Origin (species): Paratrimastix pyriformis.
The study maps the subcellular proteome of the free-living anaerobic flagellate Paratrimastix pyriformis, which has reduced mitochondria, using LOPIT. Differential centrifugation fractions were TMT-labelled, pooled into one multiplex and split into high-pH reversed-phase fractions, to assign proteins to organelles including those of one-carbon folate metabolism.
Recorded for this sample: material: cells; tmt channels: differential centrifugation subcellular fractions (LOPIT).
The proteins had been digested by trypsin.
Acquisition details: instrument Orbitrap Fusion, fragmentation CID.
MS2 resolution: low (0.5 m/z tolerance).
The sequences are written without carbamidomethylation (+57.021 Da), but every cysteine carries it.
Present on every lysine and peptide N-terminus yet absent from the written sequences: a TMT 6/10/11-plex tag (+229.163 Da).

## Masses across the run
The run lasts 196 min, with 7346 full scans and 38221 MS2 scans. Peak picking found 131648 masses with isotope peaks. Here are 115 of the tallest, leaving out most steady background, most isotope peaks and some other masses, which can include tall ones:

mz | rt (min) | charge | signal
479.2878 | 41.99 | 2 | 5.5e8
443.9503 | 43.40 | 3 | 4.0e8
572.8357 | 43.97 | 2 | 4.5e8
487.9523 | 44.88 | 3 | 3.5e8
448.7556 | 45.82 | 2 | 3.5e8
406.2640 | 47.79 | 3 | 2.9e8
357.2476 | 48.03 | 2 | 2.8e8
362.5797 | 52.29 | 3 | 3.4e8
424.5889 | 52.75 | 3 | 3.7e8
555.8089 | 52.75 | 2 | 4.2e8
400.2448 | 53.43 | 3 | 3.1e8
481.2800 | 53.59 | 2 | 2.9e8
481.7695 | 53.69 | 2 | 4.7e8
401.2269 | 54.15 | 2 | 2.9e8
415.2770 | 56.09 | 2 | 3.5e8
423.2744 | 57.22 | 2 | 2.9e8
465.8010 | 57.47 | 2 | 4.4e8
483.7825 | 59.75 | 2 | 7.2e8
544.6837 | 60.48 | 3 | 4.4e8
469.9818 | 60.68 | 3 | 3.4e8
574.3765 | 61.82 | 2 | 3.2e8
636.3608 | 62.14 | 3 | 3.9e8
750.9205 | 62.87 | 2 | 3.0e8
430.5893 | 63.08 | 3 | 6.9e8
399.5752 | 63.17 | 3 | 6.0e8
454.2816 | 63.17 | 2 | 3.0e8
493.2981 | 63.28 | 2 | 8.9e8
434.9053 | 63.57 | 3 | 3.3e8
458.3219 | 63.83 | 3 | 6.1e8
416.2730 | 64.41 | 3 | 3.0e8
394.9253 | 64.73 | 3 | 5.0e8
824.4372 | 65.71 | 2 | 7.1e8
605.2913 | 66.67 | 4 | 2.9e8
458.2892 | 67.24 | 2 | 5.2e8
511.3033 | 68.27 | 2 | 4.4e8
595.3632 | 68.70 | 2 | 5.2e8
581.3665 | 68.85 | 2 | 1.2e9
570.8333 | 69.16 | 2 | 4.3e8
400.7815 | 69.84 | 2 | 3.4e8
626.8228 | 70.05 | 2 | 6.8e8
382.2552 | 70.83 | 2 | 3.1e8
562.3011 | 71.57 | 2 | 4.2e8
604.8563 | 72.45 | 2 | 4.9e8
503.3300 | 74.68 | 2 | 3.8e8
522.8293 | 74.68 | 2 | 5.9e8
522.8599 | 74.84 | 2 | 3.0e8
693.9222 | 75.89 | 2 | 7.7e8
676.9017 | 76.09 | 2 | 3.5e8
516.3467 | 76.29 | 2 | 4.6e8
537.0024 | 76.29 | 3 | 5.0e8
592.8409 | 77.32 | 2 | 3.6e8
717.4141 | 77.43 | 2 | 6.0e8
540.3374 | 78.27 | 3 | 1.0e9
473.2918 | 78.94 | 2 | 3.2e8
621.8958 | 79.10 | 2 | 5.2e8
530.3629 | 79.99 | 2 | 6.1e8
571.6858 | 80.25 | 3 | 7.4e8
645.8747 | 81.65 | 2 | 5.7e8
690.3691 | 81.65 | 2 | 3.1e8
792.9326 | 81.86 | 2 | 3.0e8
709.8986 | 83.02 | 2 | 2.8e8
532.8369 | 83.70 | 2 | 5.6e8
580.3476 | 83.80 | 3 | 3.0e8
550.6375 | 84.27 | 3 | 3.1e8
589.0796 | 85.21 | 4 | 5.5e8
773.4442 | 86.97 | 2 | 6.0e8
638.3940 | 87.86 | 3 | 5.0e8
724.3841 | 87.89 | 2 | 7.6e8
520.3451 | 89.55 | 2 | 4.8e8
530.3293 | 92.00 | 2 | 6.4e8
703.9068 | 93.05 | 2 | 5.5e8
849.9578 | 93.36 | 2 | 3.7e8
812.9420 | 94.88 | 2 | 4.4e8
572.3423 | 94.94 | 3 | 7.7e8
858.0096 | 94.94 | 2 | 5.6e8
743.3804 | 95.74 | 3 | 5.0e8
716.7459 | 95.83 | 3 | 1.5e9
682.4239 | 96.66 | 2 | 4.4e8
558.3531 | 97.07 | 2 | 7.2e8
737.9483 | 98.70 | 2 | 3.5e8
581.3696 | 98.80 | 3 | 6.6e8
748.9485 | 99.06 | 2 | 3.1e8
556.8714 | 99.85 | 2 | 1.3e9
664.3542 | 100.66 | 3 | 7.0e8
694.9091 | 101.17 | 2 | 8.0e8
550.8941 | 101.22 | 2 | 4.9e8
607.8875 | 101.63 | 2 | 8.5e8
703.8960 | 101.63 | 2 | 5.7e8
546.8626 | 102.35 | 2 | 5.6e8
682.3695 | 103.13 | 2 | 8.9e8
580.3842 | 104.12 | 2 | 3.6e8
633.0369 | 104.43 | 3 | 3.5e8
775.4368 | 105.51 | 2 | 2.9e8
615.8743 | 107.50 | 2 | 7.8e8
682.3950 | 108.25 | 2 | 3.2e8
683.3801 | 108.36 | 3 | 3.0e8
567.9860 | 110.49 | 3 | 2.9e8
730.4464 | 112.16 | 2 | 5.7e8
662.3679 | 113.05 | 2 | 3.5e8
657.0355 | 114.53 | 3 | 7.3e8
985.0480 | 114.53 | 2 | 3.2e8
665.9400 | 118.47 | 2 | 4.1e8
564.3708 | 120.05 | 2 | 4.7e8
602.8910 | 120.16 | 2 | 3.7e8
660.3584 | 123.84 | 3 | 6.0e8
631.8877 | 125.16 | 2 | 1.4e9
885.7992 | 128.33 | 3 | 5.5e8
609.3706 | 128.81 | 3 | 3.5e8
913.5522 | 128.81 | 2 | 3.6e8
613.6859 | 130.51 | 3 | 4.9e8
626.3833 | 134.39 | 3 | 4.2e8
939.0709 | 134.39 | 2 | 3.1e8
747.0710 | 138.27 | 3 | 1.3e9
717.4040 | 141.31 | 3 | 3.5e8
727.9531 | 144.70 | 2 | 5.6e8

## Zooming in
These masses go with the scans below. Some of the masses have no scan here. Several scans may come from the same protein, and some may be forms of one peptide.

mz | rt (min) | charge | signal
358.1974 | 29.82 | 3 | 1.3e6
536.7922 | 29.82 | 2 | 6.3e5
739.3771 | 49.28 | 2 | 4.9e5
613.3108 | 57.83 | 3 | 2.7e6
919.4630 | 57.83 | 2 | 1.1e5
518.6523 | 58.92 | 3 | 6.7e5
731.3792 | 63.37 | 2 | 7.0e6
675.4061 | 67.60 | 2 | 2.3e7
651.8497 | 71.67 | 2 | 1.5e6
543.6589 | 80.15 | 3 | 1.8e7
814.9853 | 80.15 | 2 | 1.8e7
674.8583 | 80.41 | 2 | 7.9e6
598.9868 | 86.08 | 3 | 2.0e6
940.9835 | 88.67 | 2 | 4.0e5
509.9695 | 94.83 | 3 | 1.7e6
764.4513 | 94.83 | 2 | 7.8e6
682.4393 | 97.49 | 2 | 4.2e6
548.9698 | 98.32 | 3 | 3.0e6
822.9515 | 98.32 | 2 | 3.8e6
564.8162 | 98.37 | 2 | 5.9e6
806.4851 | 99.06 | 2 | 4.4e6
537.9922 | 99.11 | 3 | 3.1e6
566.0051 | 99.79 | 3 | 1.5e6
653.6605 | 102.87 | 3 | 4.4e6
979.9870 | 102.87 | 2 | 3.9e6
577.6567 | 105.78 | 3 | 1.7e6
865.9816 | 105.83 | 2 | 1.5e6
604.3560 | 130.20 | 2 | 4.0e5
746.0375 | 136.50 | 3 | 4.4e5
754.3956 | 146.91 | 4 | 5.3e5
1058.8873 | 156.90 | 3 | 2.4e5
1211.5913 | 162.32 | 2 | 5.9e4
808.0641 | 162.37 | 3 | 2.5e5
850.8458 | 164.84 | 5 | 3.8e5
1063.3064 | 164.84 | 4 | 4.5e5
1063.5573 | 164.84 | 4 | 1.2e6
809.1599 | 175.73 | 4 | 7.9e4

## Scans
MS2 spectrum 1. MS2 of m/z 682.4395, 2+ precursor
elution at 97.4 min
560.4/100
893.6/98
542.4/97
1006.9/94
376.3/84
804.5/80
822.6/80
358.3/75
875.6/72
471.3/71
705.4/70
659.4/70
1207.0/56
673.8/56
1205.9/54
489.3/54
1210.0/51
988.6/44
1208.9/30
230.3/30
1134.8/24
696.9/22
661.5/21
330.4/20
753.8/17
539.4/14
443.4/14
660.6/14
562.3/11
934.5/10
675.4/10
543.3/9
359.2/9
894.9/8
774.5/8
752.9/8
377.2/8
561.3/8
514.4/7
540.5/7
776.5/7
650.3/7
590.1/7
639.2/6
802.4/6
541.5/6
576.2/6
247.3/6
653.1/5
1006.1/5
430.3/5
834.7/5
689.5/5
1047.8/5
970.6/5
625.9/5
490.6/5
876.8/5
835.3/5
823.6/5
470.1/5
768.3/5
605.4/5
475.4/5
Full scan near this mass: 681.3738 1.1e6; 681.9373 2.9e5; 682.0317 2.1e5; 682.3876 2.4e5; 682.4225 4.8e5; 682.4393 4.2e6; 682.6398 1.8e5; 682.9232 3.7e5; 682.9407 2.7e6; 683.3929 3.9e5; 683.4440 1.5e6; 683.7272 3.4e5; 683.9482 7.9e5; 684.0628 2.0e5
Peptide call: QLAYVAIK
Confidence: 99%
Other candidates: none
Protein: Divalent Anion:Na+ Symporter (PAPYR_5273, A0ABQ8UK20)
Assigned peaks: {"y1": 376.3, "y2": 489.3, "y3": 560.4, "y4": 659.4, "y5": 822.6, "y6": 893.6, "y7": 1006.9, "b2": 471.3, "b3": 542.4, "b4": 705.4, "b5": 804.5, "b6": 875.6, "b7": 988.6, "b7-H2O": 970.6, "a2": 443.4, "a3": 514.4, "a5": 776.5, "y4++ or a1": 330.4, "b1 or y1-H2O": 358.3, "prec-H2O++": 673.8, "y1 isotope": 377.2, "b3 isotope": 543.3, "y3 isotope": 561.3, "y5 isotope": 823.6}

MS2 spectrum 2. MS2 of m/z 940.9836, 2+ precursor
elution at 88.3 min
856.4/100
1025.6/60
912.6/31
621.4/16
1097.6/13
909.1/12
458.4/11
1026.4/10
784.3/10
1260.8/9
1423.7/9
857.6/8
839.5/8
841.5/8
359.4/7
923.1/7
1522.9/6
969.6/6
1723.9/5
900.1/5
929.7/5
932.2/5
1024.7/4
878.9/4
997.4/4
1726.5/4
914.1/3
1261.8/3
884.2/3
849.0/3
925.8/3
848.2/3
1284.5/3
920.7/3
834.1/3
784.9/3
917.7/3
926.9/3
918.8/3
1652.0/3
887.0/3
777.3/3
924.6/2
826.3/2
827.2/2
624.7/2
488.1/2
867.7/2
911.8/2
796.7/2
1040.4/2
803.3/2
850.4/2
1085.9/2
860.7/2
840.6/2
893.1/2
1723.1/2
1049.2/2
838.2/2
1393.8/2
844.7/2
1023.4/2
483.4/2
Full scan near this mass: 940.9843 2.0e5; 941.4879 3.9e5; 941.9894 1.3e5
Peptide call: EVYYGAIPPSSPESR
Confidence: 99%
Other candidates: none
Protein: Cell division cycle protein 123 (PAPYR_4889, A0ABQ8UIP7)
Assigned peaks: {"y8": 856.4, "y9": 969.6, "y10": 1040.4, "y11": 1097.6, "y12": 1260.8, "y13": 1423.7, "y14": 1522.9, "b1": 359.4, "b2": 458.4, "b3": 621.4, "b4": 784.3, "b5": 841.5, "b6": 912.6, "b7": 1025.6, "b11": 1393.8, "y8-NH3": 839.5, "prec-H2O++": 932.2, "y8-NH3 isotope": 840.6, "y8 isotope": 857.6, "b7 isotope": 1026.4, "y12 isotope": 1261.8}

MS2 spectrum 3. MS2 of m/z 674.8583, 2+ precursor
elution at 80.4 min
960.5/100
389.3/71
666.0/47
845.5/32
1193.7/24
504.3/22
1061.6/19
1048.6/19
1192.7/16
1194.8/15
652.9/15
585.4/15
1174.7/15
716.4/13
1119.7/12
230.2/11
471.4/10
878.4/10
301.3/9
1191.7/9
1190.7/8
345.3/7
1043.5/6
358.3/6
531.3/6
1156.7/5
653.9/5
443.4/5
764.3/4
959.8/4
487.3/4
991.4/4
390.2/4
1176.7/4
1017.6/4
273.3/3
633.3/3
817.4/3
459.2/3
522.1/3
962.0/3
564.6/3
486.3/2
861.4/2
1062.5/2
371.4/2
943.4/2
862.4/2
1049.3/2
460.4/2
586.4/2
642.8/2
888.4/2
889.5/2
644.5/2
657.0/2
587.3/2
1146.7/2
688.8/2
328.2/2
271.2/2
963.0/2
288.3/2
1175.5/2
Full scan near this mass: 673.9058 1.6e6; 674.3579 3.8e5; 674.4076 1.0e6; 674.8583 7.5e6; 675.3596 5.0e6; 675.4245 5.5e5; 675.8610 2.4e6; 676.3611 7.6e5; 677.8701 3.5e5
Peptide call: AGLNMEDTIR
Confidence: 99%
Other candidates: none
Protein: 2-hydroxy-3-oxopropionate reductase (PAPYR_5753, A0ABQ8UJZ9)
Assigned peaks: {"y2": 288.3, "y3": 389.3, "y4": 504.3, "y5": 633.3, "y7": 878.4, "y9": 1048.6, "b1": 301.3, "b2": 358.3, "b3": 471.4, "b4": 585.4, "b5": 716.4, "b6": 845.5, "b7": 960.5, "b8": 1061.6, "b9": 1174.7, "y2-NH3": 271.2, "y3-H2O": 371.4, "y4-H2O": 486.3, "y7-NH3": 861.4, "b7-NH3": 943.4, "b8-H2O": 1043.5, "b9-H2O": 1156.7, "a1": 273.3, "a3": 443.4, "a9": 1146.7, "prec-H2O++": 666.0, "y3 isotope": 390.2, "b4 isotope": 586.4, "b8 isotope": 1062.5}

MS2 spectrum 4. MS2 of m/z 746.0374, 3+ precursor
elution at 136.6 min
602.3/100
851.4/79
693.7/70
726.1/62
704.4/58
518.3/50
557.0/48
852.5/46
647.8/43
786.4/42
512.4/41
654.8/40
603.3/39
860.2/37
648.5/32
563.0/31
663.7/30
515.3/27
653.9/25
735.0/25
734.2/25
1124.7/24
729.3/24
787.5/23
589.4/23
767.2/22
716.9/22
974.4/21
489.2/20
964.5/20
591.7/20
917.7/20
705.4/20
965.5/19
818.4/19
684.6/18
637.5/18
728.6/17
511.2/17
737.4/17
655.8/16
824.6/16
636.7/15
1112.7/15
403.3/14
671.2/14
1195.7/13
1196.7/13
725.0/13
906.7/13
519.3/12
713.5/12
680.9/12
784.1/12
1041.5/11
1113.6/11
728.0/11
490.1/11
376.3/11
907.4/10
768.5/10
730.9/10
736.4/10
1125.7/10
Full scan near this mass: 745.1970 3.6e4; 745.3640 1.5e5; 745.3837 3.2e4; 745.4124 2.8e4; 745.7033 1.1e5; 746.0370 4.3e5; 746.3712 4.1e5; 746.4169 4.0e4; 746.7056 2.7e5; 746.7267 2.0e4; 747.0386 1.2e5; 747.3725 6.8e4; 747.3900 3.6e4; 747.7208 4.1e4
Peptide call: GAMLPSPSAACIFDADLDR
Confidence: 99%
Other candidates: none
Protein: Divalent Anion:Na+ Symporter (PAPYR_5273, A0ABQ8UK20)
Assigned peaks: {"y3": 403.3, "y4": 518.3, "y5": 589.4, "y6": 704.4, "y7": 851.4, "y8": 964.5, "y9": 1124.7, "y9++": 563.0, "y10": 1195.7, "y13++": 726.1, "b3": 489.2, "b4": 602.3, "b6": 786.4, "b9": 1041.5, "b10": 1112.7, "b10++": 557.0, "b12++": 693.7, "b13++": 767.2, "b14++": 824.6, "b15++": 860.2, "b16++": 917.7, "b17++": 974.4, "b6-H2O": 768.5, "b9-H2O++": 512.4, "b12-H2O++": 684.6, "y4 isotope": 519.3, "b4 isotope": 603.3, "y6 isotope": 705.4, "b6 isotope": 787.5, "y7 isotope": 852.5, "b10 isotope": 1113.6, "y9 isotope": 1125.7}

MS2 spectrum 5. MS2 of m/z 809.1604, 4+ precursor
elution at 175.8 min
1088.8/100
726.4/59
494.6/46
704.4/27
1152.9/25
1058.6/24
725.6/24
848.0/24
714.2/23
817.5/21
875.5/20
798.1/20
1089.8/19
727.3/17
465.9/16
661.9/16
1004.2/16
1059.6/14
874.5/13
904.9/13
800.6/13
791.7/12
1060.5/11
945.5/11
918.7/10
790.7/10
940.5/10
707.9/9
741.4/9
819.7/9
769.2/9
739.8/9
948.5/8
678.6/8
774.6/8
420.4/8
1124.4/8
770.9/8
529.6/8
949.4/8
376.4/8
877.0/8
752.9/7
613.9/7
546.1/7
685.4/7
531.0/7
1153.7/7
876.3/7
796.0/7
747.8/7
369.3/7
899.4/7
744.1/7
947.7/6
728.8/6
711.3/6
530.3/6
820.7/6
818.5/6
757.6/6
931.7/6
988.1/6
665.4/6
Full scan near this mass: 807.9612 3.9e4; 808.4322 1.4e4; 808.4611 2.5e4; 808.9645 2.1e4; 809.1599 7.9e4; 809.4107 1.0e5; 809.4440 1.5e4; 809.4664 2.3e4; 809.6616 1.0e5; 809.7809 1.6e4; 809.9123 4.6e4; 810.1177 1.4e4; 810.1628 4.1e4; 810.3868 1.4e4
Peptide call: IFVDILGAPAEALVNCTPLEDFGGHHPD
Confidence: 90%
Other candidates: none
Protein: phosphoglucomutase (alpha-D-glucose-1,6-bisphosphate-dependent) (PAPYR_7324, A0ABQ8UIK5)
Assigned peaks: {"y13++": 741.4, "y15++": 848.0, "y16++": 904.9, "y20++": 1088.8, "y20+++": 726.4, "y22++": 1152.9, "b4": 704.4, "b5": 817.5, "b7++": 494.6, "b8": 1058.6, "b5 isotope": 818.5, "b8 isotope": 1059.6}

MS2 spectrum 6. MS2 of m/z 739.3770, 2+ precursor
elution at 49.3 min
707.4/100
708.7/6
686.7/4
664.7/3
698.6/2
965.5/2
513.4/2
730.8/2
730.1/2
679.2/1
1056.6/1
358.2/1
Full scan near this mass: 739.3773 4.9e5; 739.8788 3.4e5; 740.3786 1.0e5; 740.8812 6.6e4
Peptide call: QM[Oxidation]QTACPALGR
Confidence: 60%
Other candidates: none
Protein: 2-methoxy-6-polyprenyl-1,4-benzoquinol methylase, mitochondrial (PAPYR_10010, A0ABQ8U9K7), if the peptide is right
Assigned peaks: {"b1": 358.2, "b6": 965.5}

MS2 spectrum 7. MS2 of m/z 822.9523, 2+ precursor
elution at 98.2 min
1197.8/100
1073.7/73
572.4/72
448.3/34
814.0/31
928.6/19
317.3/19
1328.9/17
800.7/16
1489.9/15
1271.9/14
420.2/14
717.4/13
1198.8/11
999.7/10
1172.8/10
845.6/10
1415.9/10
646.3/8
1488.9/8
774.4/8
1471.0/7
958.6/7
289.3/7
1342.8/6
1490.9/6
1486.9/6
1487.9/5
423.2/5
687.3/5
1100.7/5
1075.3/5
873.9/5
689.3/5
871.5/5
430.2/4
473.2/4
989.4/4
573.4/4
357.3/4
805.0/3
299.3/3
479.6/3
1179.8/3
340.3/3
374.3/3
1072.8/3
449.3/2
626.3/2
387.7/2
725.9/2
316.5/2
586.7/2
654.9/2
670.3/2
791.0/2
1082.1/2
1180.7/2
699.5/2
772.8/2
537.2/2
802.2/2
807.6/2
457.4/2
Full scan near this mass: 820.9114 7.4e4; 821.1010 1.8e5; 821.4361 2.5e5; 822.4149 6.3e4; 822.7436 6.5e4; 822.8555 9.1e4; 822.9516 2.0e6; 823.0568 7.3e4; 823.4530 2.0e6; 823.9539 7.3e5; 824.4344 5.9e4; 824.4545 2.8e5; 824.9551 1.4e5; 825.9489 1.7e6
Peptide call: SMPTAGALDVVAQR
Confidence: 99%
Other candidates: none
Protein: phosphoglucomutase (alpha-D-glucose-1,6-bisphosphate-dependent) (PAPYR_7324, A0ABQ8UIK5)
Assigned peaks: {"y3": 374.3, "y4": 473.2, "y5": 572.4, "y7": 800.7, "y8": 871.5, "y9": 928.6, "y10": 999.7, "y11": 1100.7, "y12": 1197.8, "y13": 1328.9, "b1": 317.3, "b2": 448.3, "b4": 646.3, "b5": 717.4, "b6": 774.4, "b7": 845.6, "b8": 958.6, "b9": 1073.7, "b10": 1172.8, "b11": 1271.9, "b12": 1342.8, "b13": 1471.0, "y3-NH3": 357.3, "y12-H2O": 1179.8, "b2-H2O": 430.2, "b5-H2O": 699.5, "a1": 289.3, "a2": 420.2, "prec-H2O++": 814.0, "b2 isotope": 449.3, "y5 isotope": 573.4, "y12 isotope": 1198.8}

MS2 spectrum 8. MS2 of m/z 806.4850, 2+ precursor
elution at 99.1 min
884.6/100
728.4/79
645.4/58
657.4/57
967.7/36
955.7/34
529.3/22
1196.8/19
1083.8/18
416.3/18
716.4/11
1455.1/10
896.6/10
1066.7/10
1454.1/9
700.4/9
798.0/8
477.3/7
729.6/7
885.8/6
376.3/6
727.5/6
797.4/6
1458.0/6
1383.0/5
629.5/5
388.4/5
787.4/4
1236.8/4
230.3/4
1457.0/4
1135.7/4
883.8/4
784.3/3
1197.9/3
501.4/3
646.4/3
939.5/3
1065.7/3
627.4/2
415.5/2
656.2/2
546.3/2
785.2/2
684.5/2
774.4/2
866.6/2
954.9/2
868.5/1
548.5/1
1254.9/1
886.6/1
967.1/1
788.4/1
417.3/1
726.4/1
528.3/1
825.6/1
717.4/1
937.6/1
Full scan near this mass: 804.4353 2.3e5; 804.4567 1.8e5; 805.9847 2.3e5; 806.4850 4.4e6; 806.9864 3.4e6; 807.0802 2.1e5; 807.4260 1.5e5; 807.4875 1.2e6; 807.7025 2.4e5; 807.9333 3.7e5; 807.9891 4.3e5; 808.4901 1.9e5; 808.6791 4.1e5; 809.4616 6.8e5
Peptide call: WLQAPAAPATK
Confidence: 99%
Other candidates: none
Protein: Cell division cycle protein 123 (PAPYR_4889, A0ABQ8UIP7)
Assigned peaks: {"y1": 376.3, "y2": 477.3, "y3": 548.5, "y4": 645.4, "y5": 716.4, "y6": 787.4, "y7": 884.6, "y8": 955.7, "y9": 1083.8, "y10": 1196.8, "b1": 416.3, "b2": 529.3, "b3": 657.4, "b4": 728.4, "b5": 825.6, "b6": 896.6, "b7": 967.7, "b9": 1135.7, "b10": 1236.8, "y4-H2O": 627.4, "y7-H2O": 866.6, "y8-H2O": 937.6, "y9-H2O": 1065.7, "y9-NH3": 1066.7, "a1": 388.4, "a2": 501.4, "a3": 629.5, "a4": 700.4, "a7": 939.5, "b1 isotope": 417.3, "y4 isotope": 646.4, "y5 isotope": 717.4, "b4 isotope": 729.6, "y6 isotope": 788.4, "y10 isotope": 1197.9}

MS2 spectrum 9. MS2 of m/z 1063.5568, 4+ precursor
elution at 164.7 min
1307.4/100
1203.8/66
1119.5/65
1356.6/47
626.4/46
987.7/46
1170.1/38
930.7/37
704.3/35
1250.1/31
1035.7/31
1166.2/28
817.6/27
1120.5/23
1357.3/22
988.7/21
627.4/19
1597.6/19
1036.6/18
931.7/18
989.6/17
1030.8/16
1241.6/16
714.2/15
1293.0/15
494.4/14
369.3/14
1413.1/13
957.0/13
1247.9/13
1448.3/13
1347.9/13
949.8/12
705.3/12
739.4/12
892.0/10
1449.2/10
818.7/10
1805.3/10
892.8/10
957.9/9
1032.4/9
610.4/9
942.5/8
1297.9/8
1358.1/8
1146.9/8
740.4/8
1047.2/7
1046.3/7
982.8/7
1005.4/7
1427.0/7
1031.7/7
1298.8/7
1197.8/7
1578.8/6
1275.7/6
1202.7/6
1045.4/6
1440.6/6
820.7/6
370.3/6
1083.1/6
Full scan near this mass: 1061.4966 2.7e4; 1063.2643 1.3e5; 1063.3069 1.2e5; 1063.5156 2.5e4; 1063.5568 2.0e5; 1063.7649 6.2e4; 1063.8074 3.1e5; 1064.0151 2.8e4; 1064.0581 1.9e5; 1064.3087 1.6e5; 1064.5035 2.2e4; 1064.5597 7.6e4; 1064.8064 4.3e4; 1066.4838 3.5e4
Peptide call: IFVDILGAPAEALVNCTPLEDFGGHHPDPNLTYAK via the M+1 peak
Confidence: 90%
Other candidates: none
Protein: phosphoglucomutase (alpha-D-glucose-1,6-bisphosphate-dependent) (PAPYR_7324, A0ABQ8UIK5)
Assigned peaks: {"y3": 610.4, "y7": 1035.7, "y9": 1247.9, "y12": 1578.8, "y14++": 892.0, "y15++": 949.8, "y18++": 1119.5, "y23++": 1413.1, "y23+++": 942.5, "y24++": 1448.3, "b4": 704.3, "b5": 817.6, "b6": 930.7, "b7": 987.7, "b7++": 494.4, "b12": 1427.0, "b18-H2O++": 1047.2, "y17+++ or b12++": 714.2, "y22++ or b24-H2O++": 1356.6, "b4 isotope": 705.3, "b5 isotope": 818.7, "b6 isotope": 931.7, "b7 isotope": 988.7, "y7 isotope": 1036.6}

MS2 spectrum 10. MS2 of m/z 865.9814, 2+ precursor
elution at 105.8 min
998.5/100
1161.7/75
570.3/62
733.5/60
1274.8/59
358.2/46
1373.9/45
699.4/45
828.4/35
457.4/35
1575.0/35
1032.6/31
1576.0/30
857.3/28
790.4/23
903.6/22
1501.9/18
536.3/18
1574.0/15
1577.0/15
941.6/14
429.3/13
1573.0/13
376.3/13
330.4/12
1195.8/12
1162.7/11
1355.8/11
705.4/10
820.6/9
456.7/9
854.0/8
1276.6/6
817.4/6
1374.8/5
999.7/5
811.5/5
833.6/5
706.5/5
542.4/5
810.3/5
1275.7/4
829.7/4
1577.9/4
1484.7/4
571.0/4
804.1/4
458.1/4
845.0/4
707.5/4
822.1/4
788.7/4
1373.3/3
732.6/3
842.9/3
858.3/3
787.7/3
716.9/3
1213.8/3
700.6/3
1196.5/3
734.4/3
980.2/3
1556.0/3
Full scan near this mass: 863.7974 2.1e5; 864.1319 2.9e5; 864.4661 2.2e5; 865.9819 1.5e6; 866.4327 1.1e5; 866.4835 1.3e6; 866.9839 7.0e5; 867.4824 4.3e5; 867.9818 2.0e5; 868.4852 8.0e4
Peptide call: QVLYGLEYCK
Confidence: 99%
Other candidates: none
Protein: mitogen-activated protein kinase kinase (PAPYR_6804, A0ABQ8ULM3)
Assigned peaks: {"y1": 376.3, "y2": 536.3, "y3": 699.4, "y4": 828.4, "y5": 941.6, "y6": 998.5, "y7": 1161.7, "y8": 1274.8, "y9": 1373.9, "b1": 358.2, "b2": 457.4, "b3": 570.3, "b4": 733.5, "b5": 790.4, "b6": 903.6, "b7": 1032.6, "b8": 1195.8, "b9": 1355.8, "y4-H2O": 810.3, "y4-NH3": 811.5, "a1": 330.4, "a2": 429.3, "a3": 542.4, "a4": 705.4, "prec-H2O++": 857.3, "b4 isotope": 734.4, "y6 isotope": 999.7, "y7 isotope": 1162.7, "y8 isotope": 1275.7, "y9 isotope": 1374.8}

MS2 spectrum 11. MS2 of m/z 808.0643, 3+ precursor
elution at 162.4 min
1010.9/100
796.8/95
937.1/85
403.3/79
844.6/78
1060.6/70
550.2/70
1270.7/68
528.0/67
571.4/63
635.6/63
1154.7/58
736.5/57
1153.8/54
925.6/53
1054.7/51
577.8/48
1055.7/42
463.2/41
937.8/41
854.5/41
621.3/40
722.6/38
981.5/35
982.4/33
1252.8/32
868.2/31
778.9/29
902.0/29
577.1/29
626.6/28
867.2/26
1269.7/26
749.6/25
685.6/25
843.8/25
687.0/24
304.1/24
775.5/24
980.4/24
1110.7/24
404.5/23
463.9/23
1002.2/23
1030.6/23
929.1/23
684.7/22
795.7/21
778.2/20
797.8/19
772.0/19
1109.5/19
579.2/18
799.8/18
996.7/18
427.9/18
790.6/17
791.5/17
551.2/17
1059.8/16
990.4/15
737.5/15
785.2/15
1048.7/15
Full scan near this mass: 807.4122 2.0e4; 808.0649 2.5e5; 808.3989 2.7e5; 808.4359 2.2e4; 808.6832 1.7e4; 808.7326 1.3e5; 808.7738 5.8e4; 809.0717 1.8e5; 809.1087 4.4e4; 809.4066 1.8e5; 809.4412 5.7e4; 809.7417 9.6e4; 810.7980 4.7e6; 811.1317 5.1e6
Peptide call: IDLPWAEVCQNMDAFVER
Confidence: 99%
Other candidates: none
Protein: Uncharacterized protein (PAPYR_738, A0ABQ8UZC0)
Assigned peaks: {"y2": 304.1, "y3": 403.3, "y4": 550.2, "y5": 621.3, "y6": 736.5, "y7": 867.2, "y8": 981.5, "y9": 1109.5, "y10": 1269.7, "y10++": 635.6, "y11++": 684.7, "y12++": 749.6, "y13++": 785.2, "b3": 571.4, "b5": 854.5, "b6": 925.6, "b7": 1054.7, "b8": 1153.8, "b14++": 937.1, "b15++": 1010.9, "y4 isotope": 551.2, "y6 isotope": 737.5, "b7 isotope": 1055.7}

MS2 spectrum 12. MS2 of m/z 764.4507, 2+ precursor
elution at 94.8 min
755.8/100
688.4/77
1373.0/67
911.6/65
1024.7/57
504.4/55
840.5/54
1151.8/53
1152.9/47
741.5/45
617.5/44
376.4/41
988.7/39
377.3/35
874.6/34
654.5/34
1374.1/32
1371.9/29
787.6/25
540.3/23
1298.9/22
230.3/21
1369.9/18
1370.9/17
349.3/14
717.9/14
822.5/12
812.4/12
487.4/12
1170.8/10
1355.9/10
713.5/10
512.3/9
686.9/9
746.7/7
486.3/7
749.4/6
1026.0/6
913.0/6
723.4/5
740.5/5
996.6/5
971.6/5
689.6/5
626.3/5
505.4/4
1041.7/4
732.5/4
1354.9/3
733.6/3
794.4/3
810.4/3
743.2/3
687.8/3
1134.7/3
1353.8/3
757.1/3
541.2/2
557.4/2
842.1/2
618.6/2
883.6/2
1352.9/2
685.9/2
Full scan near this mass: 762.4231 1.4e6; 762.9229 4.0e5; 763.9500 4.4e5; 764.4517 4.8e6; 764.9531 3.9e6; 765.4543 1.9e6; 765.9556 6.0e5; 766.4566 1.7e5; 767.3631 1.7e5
Peptide call: FYNSVAIQK
Confidence: 99%
Other candidates: none
Protein: phosphoglucomutase (alpha-D-glucose-1,6-bisphosphate-dependent) (PAPYR_7324, A0ABQ8UIK5)
Assigned peaks: {"y1": 376.4, "y2": 504.4, "y3": 617.5, "y4": 688.4, "y5": 787.6, "y6": 874.6, "y7": 988.7, "y8": 1151.8, "b2": 540.3, "b3": 654.5, "b4": 741.5, "b5": 840.5, "b6": 911.6, "b7": 1024.7, "y2-NH3": 487.4, "y7-NH3": 971.6, "b4-H2O": 723.4, "b5-H2O": 822.5, "a1": 349.3, "a2": 512.3, "a3": 626.3, "a4": 713.5, "a6": 883.6, "a7": 996.6, "prec-H2O++": 755.8, "y2 isotope": 505.4, "b2 isotope": 541.2, "y3 isotope": 618.6, "y4 isotope": 689.6, "y8 isotope": 1152.9}

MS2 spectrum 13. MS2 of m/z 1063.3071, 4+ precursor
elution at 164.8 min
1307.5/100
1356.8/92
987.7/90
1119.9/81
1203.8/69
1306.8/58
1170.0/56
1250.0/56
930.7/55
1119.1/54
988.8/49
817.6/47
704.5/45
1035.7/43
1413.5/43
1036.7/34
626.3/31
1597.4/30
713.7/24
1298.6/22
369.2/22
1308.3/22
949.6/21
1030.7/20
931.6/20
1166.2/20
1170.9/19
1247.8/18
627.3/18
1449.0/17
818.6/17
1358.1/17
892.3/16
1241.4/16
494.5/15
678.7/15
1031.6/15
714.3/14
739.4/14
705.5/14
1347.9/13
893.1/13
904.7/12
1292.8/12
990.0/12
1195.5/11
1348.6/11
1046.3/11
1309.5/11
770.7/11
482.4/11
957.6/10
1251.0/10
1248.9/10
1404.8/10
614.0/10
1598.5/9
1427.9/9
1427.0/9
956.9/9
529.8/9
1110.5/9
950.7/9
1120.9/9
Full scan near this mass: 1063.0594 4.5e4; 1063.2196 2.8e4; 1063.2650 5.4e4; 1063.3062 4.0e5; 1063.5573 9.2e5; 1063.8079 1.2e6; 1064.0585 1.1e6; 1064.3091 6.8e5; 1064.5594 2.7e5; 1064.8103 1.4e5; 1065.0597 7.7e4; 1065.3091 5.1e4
Compared with scan 5, this peptide measures about 1016.59 Da heavier. The peaks in common include that scan's b4, b5 and b7++. Shifted by that mass, divided by the ion's charge: that scan's y13++ to 1250.0 (y20++ here).
Peptide call: IFVDILGAPAEALVNCTPLEDFGGHHPDPNLTYAK
Confidence: 90%
Other candidates: none
Protein: phosphoglucomutase (alpha-D-glucose-1,6-bisphosphate-dependent) (PAPYR_7324, A0ABQ8UIK5)
Assigned peaks: {"y7": 1035.7, "y9": 1247.8, "y14++": 892.3, "y15++": 949.6, "y18++": 1119.1, "y19++": 1170.0, "y20++": 1250.0, "y21++": 1306.8, "y22+++": 904.7, "b4": 704.5, "b5": 817.6, "b6": 930.7, "b7": 987.7, "b7++": 494.5, "b10++": 614.0, "b12": 1427.0, "b13++": 770.7, "a8": 1030.7, "y17+++ or b12++": 714.3, "b4 isotope": 705.5, "b5 isotope": 818.6, "b6 isotope": 931.6, "b7 isotope": 988.8, "y7 isotope": 1036.7, "y9 isotope": 1248.9, "b12 isotope": 1427.9}

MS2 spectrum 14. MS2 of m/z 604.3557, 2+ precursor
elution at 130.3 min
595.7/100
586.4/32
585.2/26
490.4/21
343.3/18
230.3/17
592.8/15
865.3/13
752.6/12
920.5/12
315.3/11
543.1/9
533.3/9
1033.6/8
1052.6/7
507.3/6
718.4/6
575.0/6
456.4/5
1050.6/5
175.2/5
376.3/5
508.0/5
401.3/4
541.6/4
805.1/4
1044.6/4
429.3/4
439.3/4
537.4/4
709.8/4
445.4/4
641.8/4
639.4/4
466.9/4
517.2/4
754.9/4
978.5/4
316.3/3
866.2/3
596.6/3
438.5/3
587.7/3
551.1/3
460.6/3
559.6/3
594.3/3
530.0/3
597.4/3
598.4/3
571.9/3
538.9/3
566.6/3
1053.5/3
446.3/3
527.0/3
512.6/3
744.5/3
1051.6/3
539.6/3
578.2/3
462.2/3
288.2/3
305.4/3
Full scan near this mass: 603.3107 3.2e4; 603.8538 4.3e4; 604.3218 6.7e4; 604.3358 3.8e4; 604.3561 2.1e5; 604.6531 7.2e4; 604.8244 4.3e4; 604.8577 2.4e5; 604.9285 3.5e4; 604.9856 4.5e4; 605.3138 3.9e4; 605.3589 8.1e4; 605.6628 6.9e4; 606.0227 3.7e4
Peptide call: IFDFPAIR
Confidence: 55%
Other candidates: none
Protein: phosphoglucomutase (alpha-D-glucose-1,6-bisphosphate-dependent) (PAPYR_7324, A0ABQ8UIK5), if the peptide is right
Assigned peaks: {"y1": 175.2, "y2": 288.2, "y4": 456.4, "y6": 718.4, "y7": 865.3, "b1": 343.3, "b2": 490.4, "b4": 752.6, "b6": 920.5, "b7": 1033.6, "y4-NH3": 439.3, "y5-NH3": 586.4, "a1": 315.3, "prec-H2O++": 595.7, "y7 isotope": 866.2}

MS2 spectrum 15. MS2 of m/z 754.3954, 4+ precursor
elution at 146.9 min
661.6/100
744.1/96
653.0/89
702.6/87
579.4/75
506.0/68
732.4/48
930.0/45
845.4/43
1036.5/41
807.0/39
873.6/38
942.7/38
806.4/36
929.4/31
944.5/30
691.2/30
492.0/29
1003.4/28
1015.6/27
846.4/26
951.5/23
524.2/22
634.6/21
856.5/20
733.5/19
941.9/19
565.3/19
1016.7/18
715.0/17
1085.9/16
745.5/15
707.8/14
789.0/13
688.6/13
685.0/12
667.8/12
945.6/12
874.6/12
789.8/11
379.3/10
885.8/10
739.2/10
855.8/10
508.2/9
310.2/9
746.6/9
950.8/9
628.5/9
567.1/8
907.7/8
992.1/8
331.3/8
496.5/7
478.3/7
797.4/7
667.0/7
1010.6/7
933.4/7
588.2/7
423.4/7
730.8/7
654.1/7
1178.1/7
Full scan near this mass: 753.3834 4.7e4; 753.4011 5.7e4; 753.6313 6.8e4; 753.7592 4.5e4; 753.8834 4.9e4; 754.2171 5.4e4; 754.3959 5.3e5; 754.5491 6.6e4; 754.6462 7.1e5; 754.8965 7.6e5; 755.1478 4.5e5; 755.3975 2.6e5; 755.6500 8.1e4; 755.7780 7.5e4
Peptide call: NMILGDHFFVTPPDSVAVIAHYWR
Confidence: 99%
Other candidates: none
Protein: phosphoglucomutase (alpha-D-glucose-1,6-bisphosphate-dependent) (PAPYR_7324, A0ABQ8UIK5)
Assigned peaks: {"y3": 524.2, "y4++": 331.3, "y5": 732.4, "y6": 845.4, "y6++": 423.4, "y7": 944.5, "y8": 1015.6, "y12++": 707.8, "y14++": 806.4, "y16++": 929.4, "y17++": 1003.4, "y18+++": 715.0, "b3": 588.2, "b6": 873.6, "b7": 1010.6, "b7++": 506.0, "b8++": 579.4, "b9++": 653.0, "b10++": 702.6, "b14++": 907.7, "b17++": 1036.5, "b18++": 1085.9, "y14-H2O++": 797.4, "y5 isotope": 733.5, "y6 isotope": 846.4, "b6 isotope": 874.6, "y7 isotope": 945.6, "y8 isotope": 1016.7}

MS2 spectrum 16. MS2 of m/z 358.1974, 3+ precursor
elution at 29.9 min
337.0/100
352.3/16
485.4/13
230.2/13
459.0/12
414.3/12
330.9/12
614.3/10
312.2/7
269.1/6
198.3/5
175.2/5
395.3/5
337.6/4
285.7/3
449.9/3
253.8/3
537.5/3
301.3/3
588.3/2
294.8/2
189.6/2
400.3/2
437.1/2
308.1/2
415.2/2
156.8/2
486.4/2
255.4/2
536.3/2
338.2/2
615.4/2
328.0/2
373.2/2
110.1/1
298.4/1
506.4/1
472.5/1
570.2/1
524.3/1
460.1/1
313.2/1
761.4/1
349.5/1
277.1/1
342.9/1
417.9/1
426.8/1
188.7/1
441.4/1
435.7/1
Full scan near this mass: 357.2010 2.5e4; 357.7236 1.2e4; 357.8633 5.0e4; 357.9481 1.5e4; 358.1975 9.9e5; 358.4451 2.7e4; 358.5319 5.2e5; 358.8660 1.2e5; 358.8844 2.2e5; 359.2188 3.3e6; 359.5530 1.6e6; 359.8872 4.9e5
Peptide call: ALAEM[Oxidation]HR
Confidence: 99%
Other candidates: none
Protein: 2-methoxy-6-polyprenyl-1,4-benzoquinol methylase, mitochondrial (PAPYR_10010, A0ABQ8U9K7)
Assigned peaks: {"y1": 175.2, "y2": 312.2, "y3++": 230.2, "y4": 588.3, "y4++": 294.8, "b1": 301.3, "b2": 414.3, "b3": 485.4, "b4": 614.3, "b6++": 449.9, "y4-H2O++": 285.7, "prec-H2O+++": 352.3, "b2 isotope": 415.2, "b3 isotope": 486.4, "b4 isotope": 615.4}

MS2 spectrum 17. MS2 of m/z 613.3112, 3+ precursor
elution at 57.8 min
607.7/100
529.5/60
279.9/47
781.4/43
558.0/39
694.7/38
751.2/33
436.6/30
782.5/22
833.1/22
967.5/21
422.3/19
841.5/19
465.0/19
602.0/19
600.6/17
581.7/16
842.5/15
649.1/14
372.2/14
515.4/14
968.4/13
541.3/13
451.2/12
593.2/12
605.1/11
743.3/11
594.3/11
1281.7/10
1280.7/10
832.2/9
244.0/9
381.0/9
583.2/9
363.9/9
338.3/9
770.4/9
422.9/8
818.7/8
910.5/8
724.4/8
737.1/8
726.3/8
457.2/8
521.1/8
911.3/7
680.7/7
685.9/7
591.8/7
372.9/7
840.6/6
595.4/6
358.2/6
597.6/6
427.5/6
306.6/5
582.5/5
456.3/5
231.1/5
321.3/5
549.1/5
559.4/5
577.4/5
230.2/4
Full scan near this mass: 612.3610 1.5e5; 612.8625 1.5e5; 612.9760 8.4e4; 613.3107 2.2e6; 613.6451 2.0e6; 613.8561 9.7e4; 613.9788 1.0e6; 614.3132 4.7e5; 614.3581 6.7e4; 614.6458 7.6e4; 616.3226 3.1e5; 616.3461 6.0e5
Peptide call: RGDANQGEGICLYR
Confidence: 99%
Other candidates: none
Protein: Profilin (PAPYR_8254, A0ABQ8UGI4)
Assigned peaks: {"y2": 338.3, "y3": 451.2, "y5": 724.4, "y6": 781.4, "y7": 910.5, "y8": 967.5, "y11": 1280.7, "b3++": 279.9, "b5": 743.3, "b5++": 372.2, "b6++": 436.6, "b7++": 465.0, "b8++": 529.5, "b9++": 558.0, "b11++": 694.7, "b12++": 751.2, "b13++": 832.2, "b3-NH3": 541.3, "a1": 358.2, "prec-H2O+++": 607.7, "y6 isotope": 782.5, "y8 isotope": 968.4}

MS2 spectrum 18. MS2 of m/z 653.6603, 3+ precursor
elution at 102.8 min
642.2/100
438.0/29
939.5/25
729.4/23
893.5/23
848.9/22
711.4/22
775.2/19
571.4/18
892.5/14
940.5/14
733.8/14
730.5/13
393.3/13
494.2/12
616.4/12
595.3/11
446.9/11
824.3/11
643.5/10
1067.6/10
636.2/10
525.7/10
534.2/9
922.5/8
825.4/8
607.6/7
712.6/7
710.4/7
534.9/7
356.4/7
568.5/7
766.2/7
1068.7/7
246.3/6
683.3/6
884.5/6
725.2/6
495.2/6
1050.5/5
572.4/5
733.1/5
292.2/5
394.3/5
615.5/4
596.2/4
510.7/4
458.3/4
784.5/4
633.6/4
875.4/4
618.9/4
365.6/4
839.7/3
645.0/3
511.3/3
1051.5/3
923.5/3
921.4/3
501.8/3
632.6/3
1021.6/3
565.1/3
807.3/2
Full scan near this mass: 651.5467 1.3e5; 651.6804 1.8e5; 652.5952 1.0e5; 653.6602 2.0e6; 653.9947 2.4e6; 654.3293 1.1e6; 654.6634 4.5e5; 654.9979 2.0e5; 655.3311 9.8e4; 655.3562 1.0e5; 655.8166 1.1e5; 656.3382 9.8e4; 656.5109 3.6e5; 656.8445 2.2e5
Peptide call: DLIASYQDNDTTFAR
Confidence: 99%
Other candidates: none
Protein: Profilin (PAPYR_8254, A0ABQ8UGI4)
Assigned peaks: {"y2": 246.3, "y3": 393.3, "y4": 494.2, "y5": 595.3, "y6": 710.4, "y7": 824.3, "y8": 939.5, "y9": 1067.6, "y9++": 534.2, "b2": 458.3, "b3": 571.4, "b4": 642.2, "b5": 729.4, "b6": 892.5, "b6++": 446.9, "b8++": 568.5, "b11++": 733.8, "y8-H2O": 921.4, "y9-NH3": 1050.5, "b5-H2O": 711.4, "b7-H2O++": 501.8, "b13-H2O++ or b13-NH3++": 848.9, "y3 isotope": 394.3, "y4 isotope": 495.2, "b3 isotope": 572.4, "y5 isotope": 596.2, "b5 isotope": 730.5, "y7 isotope": 825.4, "y8 isotope": 940.5, "y9-NH3 isotope": 1051.5, "y9 isotope": 1068.7}

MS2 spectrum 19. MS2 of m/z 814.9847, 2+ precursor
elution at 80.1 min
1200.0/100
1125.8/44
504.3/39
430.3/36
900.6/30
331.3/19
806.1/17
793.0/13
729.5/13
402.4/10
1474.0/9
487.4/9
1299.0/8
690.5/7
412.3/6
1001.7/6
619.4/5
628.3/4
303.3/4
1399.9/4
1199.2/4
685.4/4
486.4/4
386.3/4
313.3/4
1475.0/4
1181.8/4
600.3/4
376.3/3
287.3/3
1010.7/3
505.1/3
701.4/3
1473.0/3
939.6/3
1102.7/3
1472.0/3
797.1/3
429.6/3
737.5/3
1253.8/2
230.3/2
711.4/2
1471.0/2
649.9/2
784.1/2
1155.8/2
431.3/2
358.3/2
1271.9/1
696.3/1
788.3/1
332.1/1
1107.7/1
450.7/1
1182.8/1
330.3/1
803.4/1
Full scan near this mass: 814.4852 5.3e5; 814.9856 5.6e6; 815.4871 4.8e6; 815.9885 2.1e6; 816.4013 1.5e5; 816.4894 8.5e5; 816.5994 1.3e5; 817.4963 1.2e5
Peptide call: TVPTTPIADQK
Confidence: 99%
Other candidates: none
Protein: phosphoglucomutase (alpha-D-glucose-1,6-bisphosphate-dependent) (PAPYR_7324, A0ABQ8UIK5)
Assigned peaks: {"y1": 376.3, "y2": 504.3, "y3": 619.4, "y4": 690.5, "y6": 900.6, "y7": 1001.7, "y8": 1102.7, "y9": 1200.0, "y10": 1299.0, "y10++": 649.9, "b1": 331.3, "b2": 430.3, "b4": 628.3, "b5": 729.5, "b7": 939.6, "b8": 1010.7, "b9": 1125.8, "b10": 1253.8, "y1-H2O": 358.3, "y2-H2O": 486.4, "y2-NH3": 487.4, "y9-H2O": 1181.8, "b2-H2O": 412.3, "b5-H2O": 711.4, "b9-H2O": 1107.7, "a1": 303.3, "a2": 402.4, "a5": 701.4, "prec-H2O++": 806.1, "b2 isotope": 431.3, "y2 isotope": 505.1}

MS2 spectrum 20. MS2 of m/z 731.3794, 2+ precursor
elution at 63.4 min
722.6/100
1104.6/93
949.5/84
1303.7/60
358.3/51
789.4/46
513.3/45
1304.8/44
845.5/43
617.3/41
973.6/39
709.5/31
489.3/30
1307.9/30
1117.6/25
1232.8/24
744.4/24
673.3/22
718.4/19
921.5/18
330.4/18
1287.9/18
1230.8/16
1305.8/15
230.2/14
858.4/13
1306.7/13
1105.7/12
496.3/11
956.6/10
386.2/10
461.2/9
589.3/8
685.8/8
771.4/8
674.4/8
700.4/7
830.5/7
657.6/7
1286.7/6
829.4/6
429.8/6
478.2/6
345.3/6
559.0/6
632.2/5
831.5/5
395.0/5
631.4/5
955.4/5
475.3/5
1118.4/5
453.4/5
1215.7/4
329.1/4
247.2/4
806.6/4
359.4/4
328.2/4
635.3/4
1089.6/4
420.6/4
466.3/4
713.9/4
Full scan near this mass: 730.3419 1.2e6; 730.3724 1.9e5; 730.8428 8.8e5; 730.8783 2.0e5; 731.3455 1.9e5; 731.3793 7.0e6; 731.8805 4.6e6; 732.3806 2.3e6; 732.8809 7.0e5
Peptide call: QMQTACPALGR
Confidence: 99%
Other candidates: none
Protein: 2-methoxy-6-polyprenyl-1,4-benzoquinol methylase, mitochondrial (PAPYR_10010, A0ABQ8U9K7)
Assigned peaks: {"y3": 345.3, "y5": 513.3, "y6": 673.3, "y7": 744.4, "y8": 845.5, "y9": 973.6, "y10": 1104.6, "b1": 358.3, "b2": 489.3, "b3": 617.3, "b4": 718.4, "b5": 789.4, "b6": 949.5, "b8": 1117.6, "b9": 1230.8, "y3-NH3": 328.2, "y5-NH3": 496.3, "y9-H2O": 955.4, "y9-NH3": 956.6, "b4-H2O": 700.4, "b5-H2O": 771.4, "a1": 330.4, "a2": 461.2, "a3": 589.3, "a6": 921.5, "a8": 1089.6, "prec-H2O++": 722.6, "b1 isotope": 359.4, "y6 isotope": 674.4, "y10 isotope": 1105.7, "b8 isotope": 1118.4}

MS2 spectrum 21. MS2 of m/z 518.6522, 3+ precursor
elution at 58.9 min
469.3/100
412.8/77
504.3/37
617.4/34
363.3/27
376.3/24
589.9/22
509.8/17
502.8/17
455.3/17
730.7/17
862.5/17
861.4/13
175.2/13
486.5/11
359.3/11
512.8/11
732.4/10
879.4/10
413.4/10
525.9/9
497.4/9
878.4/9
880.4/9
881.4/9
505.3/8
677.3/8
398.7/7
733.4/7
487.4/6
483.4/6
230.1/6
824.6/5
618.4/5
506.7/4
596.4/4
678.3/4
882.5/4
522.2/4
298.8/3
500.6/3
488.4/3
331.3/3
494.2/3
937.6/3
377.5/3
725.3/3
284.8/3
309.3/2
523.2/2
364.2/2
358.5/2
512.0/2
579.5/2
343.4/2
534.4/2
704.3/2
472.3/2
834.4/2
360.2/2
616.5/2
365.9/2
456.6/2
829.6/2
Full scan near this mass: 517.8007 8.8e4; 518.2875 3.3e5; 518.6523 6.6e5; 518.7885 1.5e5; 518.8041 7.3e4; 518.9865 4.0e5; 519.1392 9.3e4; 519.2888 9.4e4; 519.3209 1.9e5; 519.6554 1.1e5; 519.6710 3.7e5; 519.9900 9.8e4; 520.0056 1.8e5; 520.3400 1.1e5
Peptide call: QTHEVILQK
Confidence: 99%
Other candidates: none
Protein: Serine/threonine kinase (PAPYR_2614, A0ABQ8URS1)
Assigned peaks: {"y1": 376.3, "y2": 504.3, "y3": 617.4, "y4": 730.7, "y5": 829.6, "b3": 596.4, "b4": 725.3, "b4++": 363.3, "b5": 824.6, "b5++": 412.8, "b6": 937.6, "b6++": 469.3, "b7++": 525.9, "y1-NH3": 359.3, "b8++ or y8-H2O++": 589.9, "prec-H2O+++": 512.8, "y1-NH3 isotope": 360.2, "y1 isotope": 377.5, "y2 isotope": 505.3, "y3 isotope": 618.4}

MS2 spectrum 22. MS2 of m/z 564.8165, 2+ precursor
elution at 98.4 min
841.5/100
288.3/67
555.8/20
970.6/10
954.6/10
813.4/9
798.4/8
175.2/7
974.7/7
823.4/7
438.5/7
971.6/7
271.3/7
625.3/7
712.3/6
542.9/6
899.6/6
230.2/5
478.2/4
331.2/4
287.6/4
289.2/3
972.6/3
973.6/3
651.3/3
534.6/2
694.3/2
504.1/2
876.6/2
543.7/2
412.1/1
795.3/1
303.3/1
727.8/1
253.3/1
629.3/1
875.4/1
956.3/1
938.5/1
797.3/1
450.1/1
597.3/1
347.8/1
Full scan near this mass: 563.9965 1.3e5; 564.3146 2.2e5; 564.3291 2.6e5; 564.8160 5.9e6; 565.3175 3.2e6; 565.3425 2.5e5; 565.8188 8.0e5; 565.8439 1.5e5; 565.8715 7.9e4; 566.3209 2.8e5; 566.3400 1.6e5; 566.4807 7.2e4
Peptide call: TFFSELR
Confidence: 99%
Other candidates: none
Protein: Divalent Anion:Na+ Symporter (PAPYR_5273, A0ABQ8UK20)
Assigned peaks: {"y1": 175.2, "y2": 288.3, "y5": 651.3, "y6": 798.4, "b1": 331.2, "b2": 478.2, "b3": 625.3, "b4": 712.3, "b5": 841.5, "b6": 954.6, "y2-NH3": 271.3, "b5-H2O": 823.4, "a5": 813.4, "prec-H2O++": 555.8}

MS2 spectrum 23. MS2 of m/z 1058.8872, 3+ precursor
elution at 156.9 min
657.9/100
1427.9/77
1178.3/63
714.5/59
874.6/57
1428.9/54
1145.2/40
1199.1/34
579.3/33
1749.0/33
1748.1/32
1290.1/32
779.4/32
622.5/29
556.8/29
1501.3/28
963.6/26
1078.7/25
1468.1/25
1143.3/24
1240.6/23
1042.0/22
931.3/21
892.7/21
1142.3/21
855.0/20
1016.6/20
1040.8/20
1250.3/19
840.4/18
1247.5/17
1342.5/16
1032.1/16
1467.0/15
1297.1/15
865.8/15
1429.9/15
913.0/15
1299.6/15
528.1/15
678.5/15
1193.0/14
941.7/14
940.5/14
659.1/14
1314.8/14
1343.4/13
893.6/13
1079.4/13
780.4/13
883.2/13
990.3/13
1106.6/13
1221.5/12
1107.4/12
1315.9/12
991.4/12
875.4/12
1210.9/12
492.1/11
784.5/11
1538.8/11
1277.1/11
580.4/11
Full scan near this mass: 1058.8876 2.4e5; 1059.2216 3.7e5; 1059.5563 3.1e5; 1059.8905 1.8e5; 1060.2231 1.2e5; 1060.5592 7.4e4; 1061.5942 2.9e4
Peptide call: IHFQQGDGMALPLADSSVDALTVSFGLR
Confidence: 99%
Other candidates: none
Protein: 2-methoxy-6-polyprenyl-1,4-benzoquinol methylase, mitochondrial (PAPYR_10010, A0ABQ8U9K7)
Assigned peaks: {"y4": 492.1, "y5": 579.3, "y6": 678.5, "y7": 779.4, "y8": 892.7, "y9": 963.6, "y10": 1078.7, "y17": 1748.1, "y17++": 874.6, "y18++": 931.3, "y20++": 1032.1, "y24++": 1210.9, "b6": 940.5, "b8++": 556.8, "b9++": 622.5, "b10": 1314.8, "b10++": 657.9, "b11": 1427.9, "b11++": 714.5, "b14++": 855.0, "b19++": 1106.6, "b20++": 1142.3, "b21++": 1199.1, "b24++": 1342.5, "y5 isotope": 580.4, "y7 isotope": 780.4, "y8 isotope": 893.6, "b10 isotope": 1315.9, "b11 isotope": 1428.9, "y17 isotope": 1749.0}

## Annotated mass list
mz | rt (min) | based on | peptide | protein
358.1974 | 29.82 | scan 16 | ALAEM[Oxidation]HR | 2-methoxy-6-polyprenyl-1,4-benzoquinol methylase, mitochondrial (A0ABQ8U9K7)
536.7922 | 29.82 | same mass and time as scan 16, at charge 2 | ALAEM[Oxidation]HR | 2-methoxy-6-polyprenyl-1,4-benzoquinol methylase, mitochondrial (A0ABQ8U9K7)
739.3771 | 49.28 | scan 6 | QM[Oxidation]QTACPALGR (uncertain) | 2-methoxy-6-polyprenyl-1,4-benzoquinol methylase, mitochondrial (A0ABQ8U9K7), if the peptide is right
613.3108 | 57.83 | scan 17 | RGDANQGEGICLYR | Profilin (A0ABQ8UGI4)
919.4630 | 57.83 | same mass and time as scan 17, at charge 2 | RGDANQGEGICLYR | Profilin (A0ABQ8UGI4)
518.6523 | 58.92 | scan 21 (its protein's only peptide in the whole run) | QTHEVILQK | Serine/threonine kinase (A0ABQ8URS1) (rests on one peptide)
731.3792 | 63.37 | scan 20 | QMQTACPALGR | 2-methoxy-6-polyprenyl-1,4-benzoquinol methylase, mitochondrial (A0ABQ8U9K7)
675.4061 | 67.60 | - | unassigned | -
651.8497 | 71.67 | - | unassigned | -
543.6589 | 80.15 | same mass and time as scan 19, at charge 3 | TVPTTPIADQK | phosphoglucomutase (alpha-D-glucose-1,6-bisphosphate-dependent) (A0ABQ8UIK5)
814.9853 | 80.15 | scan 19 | TVPTTPIADQK | phosphoglucomutase (alpha-D-glucose-1,6-bisphosphate-dependent) (A0ABQ8UIK5)
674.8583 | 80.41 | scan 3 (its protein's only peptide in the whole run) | AGLNMEDTIR | 2-hydroxy-3-oxopropionate reductase (A0ABQ8UJZ9) (rests on one peptide)
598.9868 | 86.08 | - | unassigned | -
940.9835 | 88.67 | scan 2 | EVYYGAIPPSSPESR | Cell division cycle protein 123 (A0ABQ8UIP7)
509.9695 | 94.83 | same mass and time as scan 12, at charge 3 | FYNSVAIQK | phosphoglucomutase (alpha-D-glucose-1,6-bisphosphate-dependent) (A0ABQ8UIK5)
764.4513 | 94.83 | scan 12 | FYNSVAIQK | phosphoglucomutase (alpha-D-glucose-1,6-bisphosphate-dependent) (A0ABQ8UIK5)
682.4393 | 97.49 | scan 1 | QLAYVAIK | Divalent Anion:Na+ Symporter (A0ABQ8UK20)
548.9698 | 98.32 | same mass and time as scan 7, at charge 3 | SMPTAGALDVVAQR | phosphoglucomutase (alpha-D-glucose-1,6-bisphosphate-dependent) (A0ABQ8UIK5)
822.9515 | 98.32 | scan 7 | SMPTAGALDVVAQR | phosphoglucomutase (alpha-D-glucose-1,6-bisphosphate-dependent) (A0ABQ8UIK5)
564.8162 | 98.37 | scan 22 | TFFSELR | Divalent Anion:Na+ Symporter (A0ABQ8UK20)
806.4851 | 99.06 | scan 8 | WLQAPAAPATK | Cell division cycle protein 123 (A0ABQ8UIP7)
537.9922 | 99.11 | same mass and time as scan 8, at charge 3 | WLQAPAAPATK | Cell division cycle protein 123 (A0ABQ8UIP7)
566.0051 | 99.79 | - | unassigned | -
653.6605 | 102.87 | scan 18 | DLIASYQDNDTTFAR | Profilin (A0ABQ8UGI4)
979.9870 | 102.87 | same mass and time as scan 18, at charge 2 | DLIASYQDNDTTFAR | Profilin (A0ABQ8UGI4)
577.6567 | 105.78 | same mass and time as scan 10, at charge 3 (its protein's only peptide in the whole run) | QVLYGLEYCK | mitogen-activated protein kinase kinase (A0ABQ8ULM3) (rests on one peptide)
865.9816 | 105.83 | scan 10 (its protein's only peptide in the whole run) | QVLYGLEYCK | mitogen-activated protein kinase kinase (A0ABQ8ULM3) (rests on one peptide)
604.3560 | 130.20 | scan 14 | IFDFPAIR (uncertain) | phosphoglucomutase (alpha-D-glucose-1,6-bisphosphate-dependent) (A0ABQ8UIK5), if the peptide is right
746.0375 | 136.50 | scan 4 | GAMLPSPSAACIFDADLDR | Divalent Anion:Na+ Symporter (A0ABQ8UK20)
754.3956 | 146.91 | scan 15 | NMILGDHFFVTPPDSVAVIAHYWR | phosphoglucomutase (alpha-D-glucose-1,6-bisphosphate-dependent) (A0ABQ8UIK5)
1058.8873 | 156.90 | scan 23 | IHFQQGDGMALPLADSSVDALTVSFGLR | 2-methoxy-6-polyprenyl-1,4-benzoquinol methylase, mitochondrial (A0ABQ8U9K7)
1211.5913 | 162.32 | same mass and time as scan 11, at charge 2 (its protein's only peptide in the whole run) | IDLPWAEVCQNMDAFVER | Uncharacterized protein (A0ABQ8UZC0) (rests on one peptide)
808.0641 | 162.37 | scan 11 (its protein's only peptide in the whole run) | IDLPWAEVCQNMDAFVER | Uncharacterized protein (A0ABQ8UZC0) (rests on one peptide)
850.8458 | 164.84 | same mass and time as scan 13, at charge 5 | IFVDILGAPAEALVNCTPLEDFGGHHPDPNLTYAK | phosphoglucomutase (alpha-D-glucose-1,6-bisphosphate-dependent) (A0ABQ8UIK5)
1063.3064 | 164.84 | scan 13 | IFVDILGAPAEALVNCTPLEDFGGHHPDPNLTYAK | phosphoglucomutase (alpha-D-glucose-1,6-bisphosphate-dependent) (A0ABQ8UIK5)
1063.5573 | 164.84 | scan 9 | IFVDILGAPAEALVNCTPLEDFGGHHPDPNLTYAK via the M+1 peak | phosphoglucomutase (alpha-D-glucose-1,6-bisphosphate-dependent) (A0ABQ8UIK5)
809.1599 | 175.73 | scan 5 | IFVDILGAPAEALVNCTPLEDFGGHHPD | phosphoglucomutase (alpha-D-glucose-1,6-bisphosphate-dependent) (A0ABQ8UIK5)

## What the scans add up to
- Scans 1, 4 and 22: 3 peptides of Divalent Anion:Na+ Symporter (PAPYR_5273, A0ABQ8UK20). These scans cover residues 21-28, 175-181 and 185-203 of its 1033 residues.
- Scans 2 and 8: 2 peptides of Cell division cycle protein 123 (PAPYR_4889, A0ABQ8UIP7). These scans cover residues 304-318 and 352-362 of its 401 residues.
- Scans 5, 7, 9, 12, 13, 15 and 19: 6 peptides of phosphoglucomutase (alpha-D-glucose-1,6-bisphosphate-dependent) (PAPYR_7324, A0ABQ8UIK5). These scans cover residues 5-15, 63-71, 228-262, 289-312 and 329-342 of its 563 residues. Scan 14 may belong here too.
- Scans 16, 20 and 23: 3 peptides of 2-methoxy-6-polyprenyl-1,4-benzoquinol methylase, mitochondrial (PAPYR_10010, A0ABQ8U9K7). These scans cover residues 162-200 and 208-214 of its 305 residues. Scan 6 may belong here too.
- Scans 17 and 18: 2 peptides of Profilin (PAPYR_8254, A0ABQ8UGI4). These scans cover residues 45-59 and 82-95 of its 134 residues.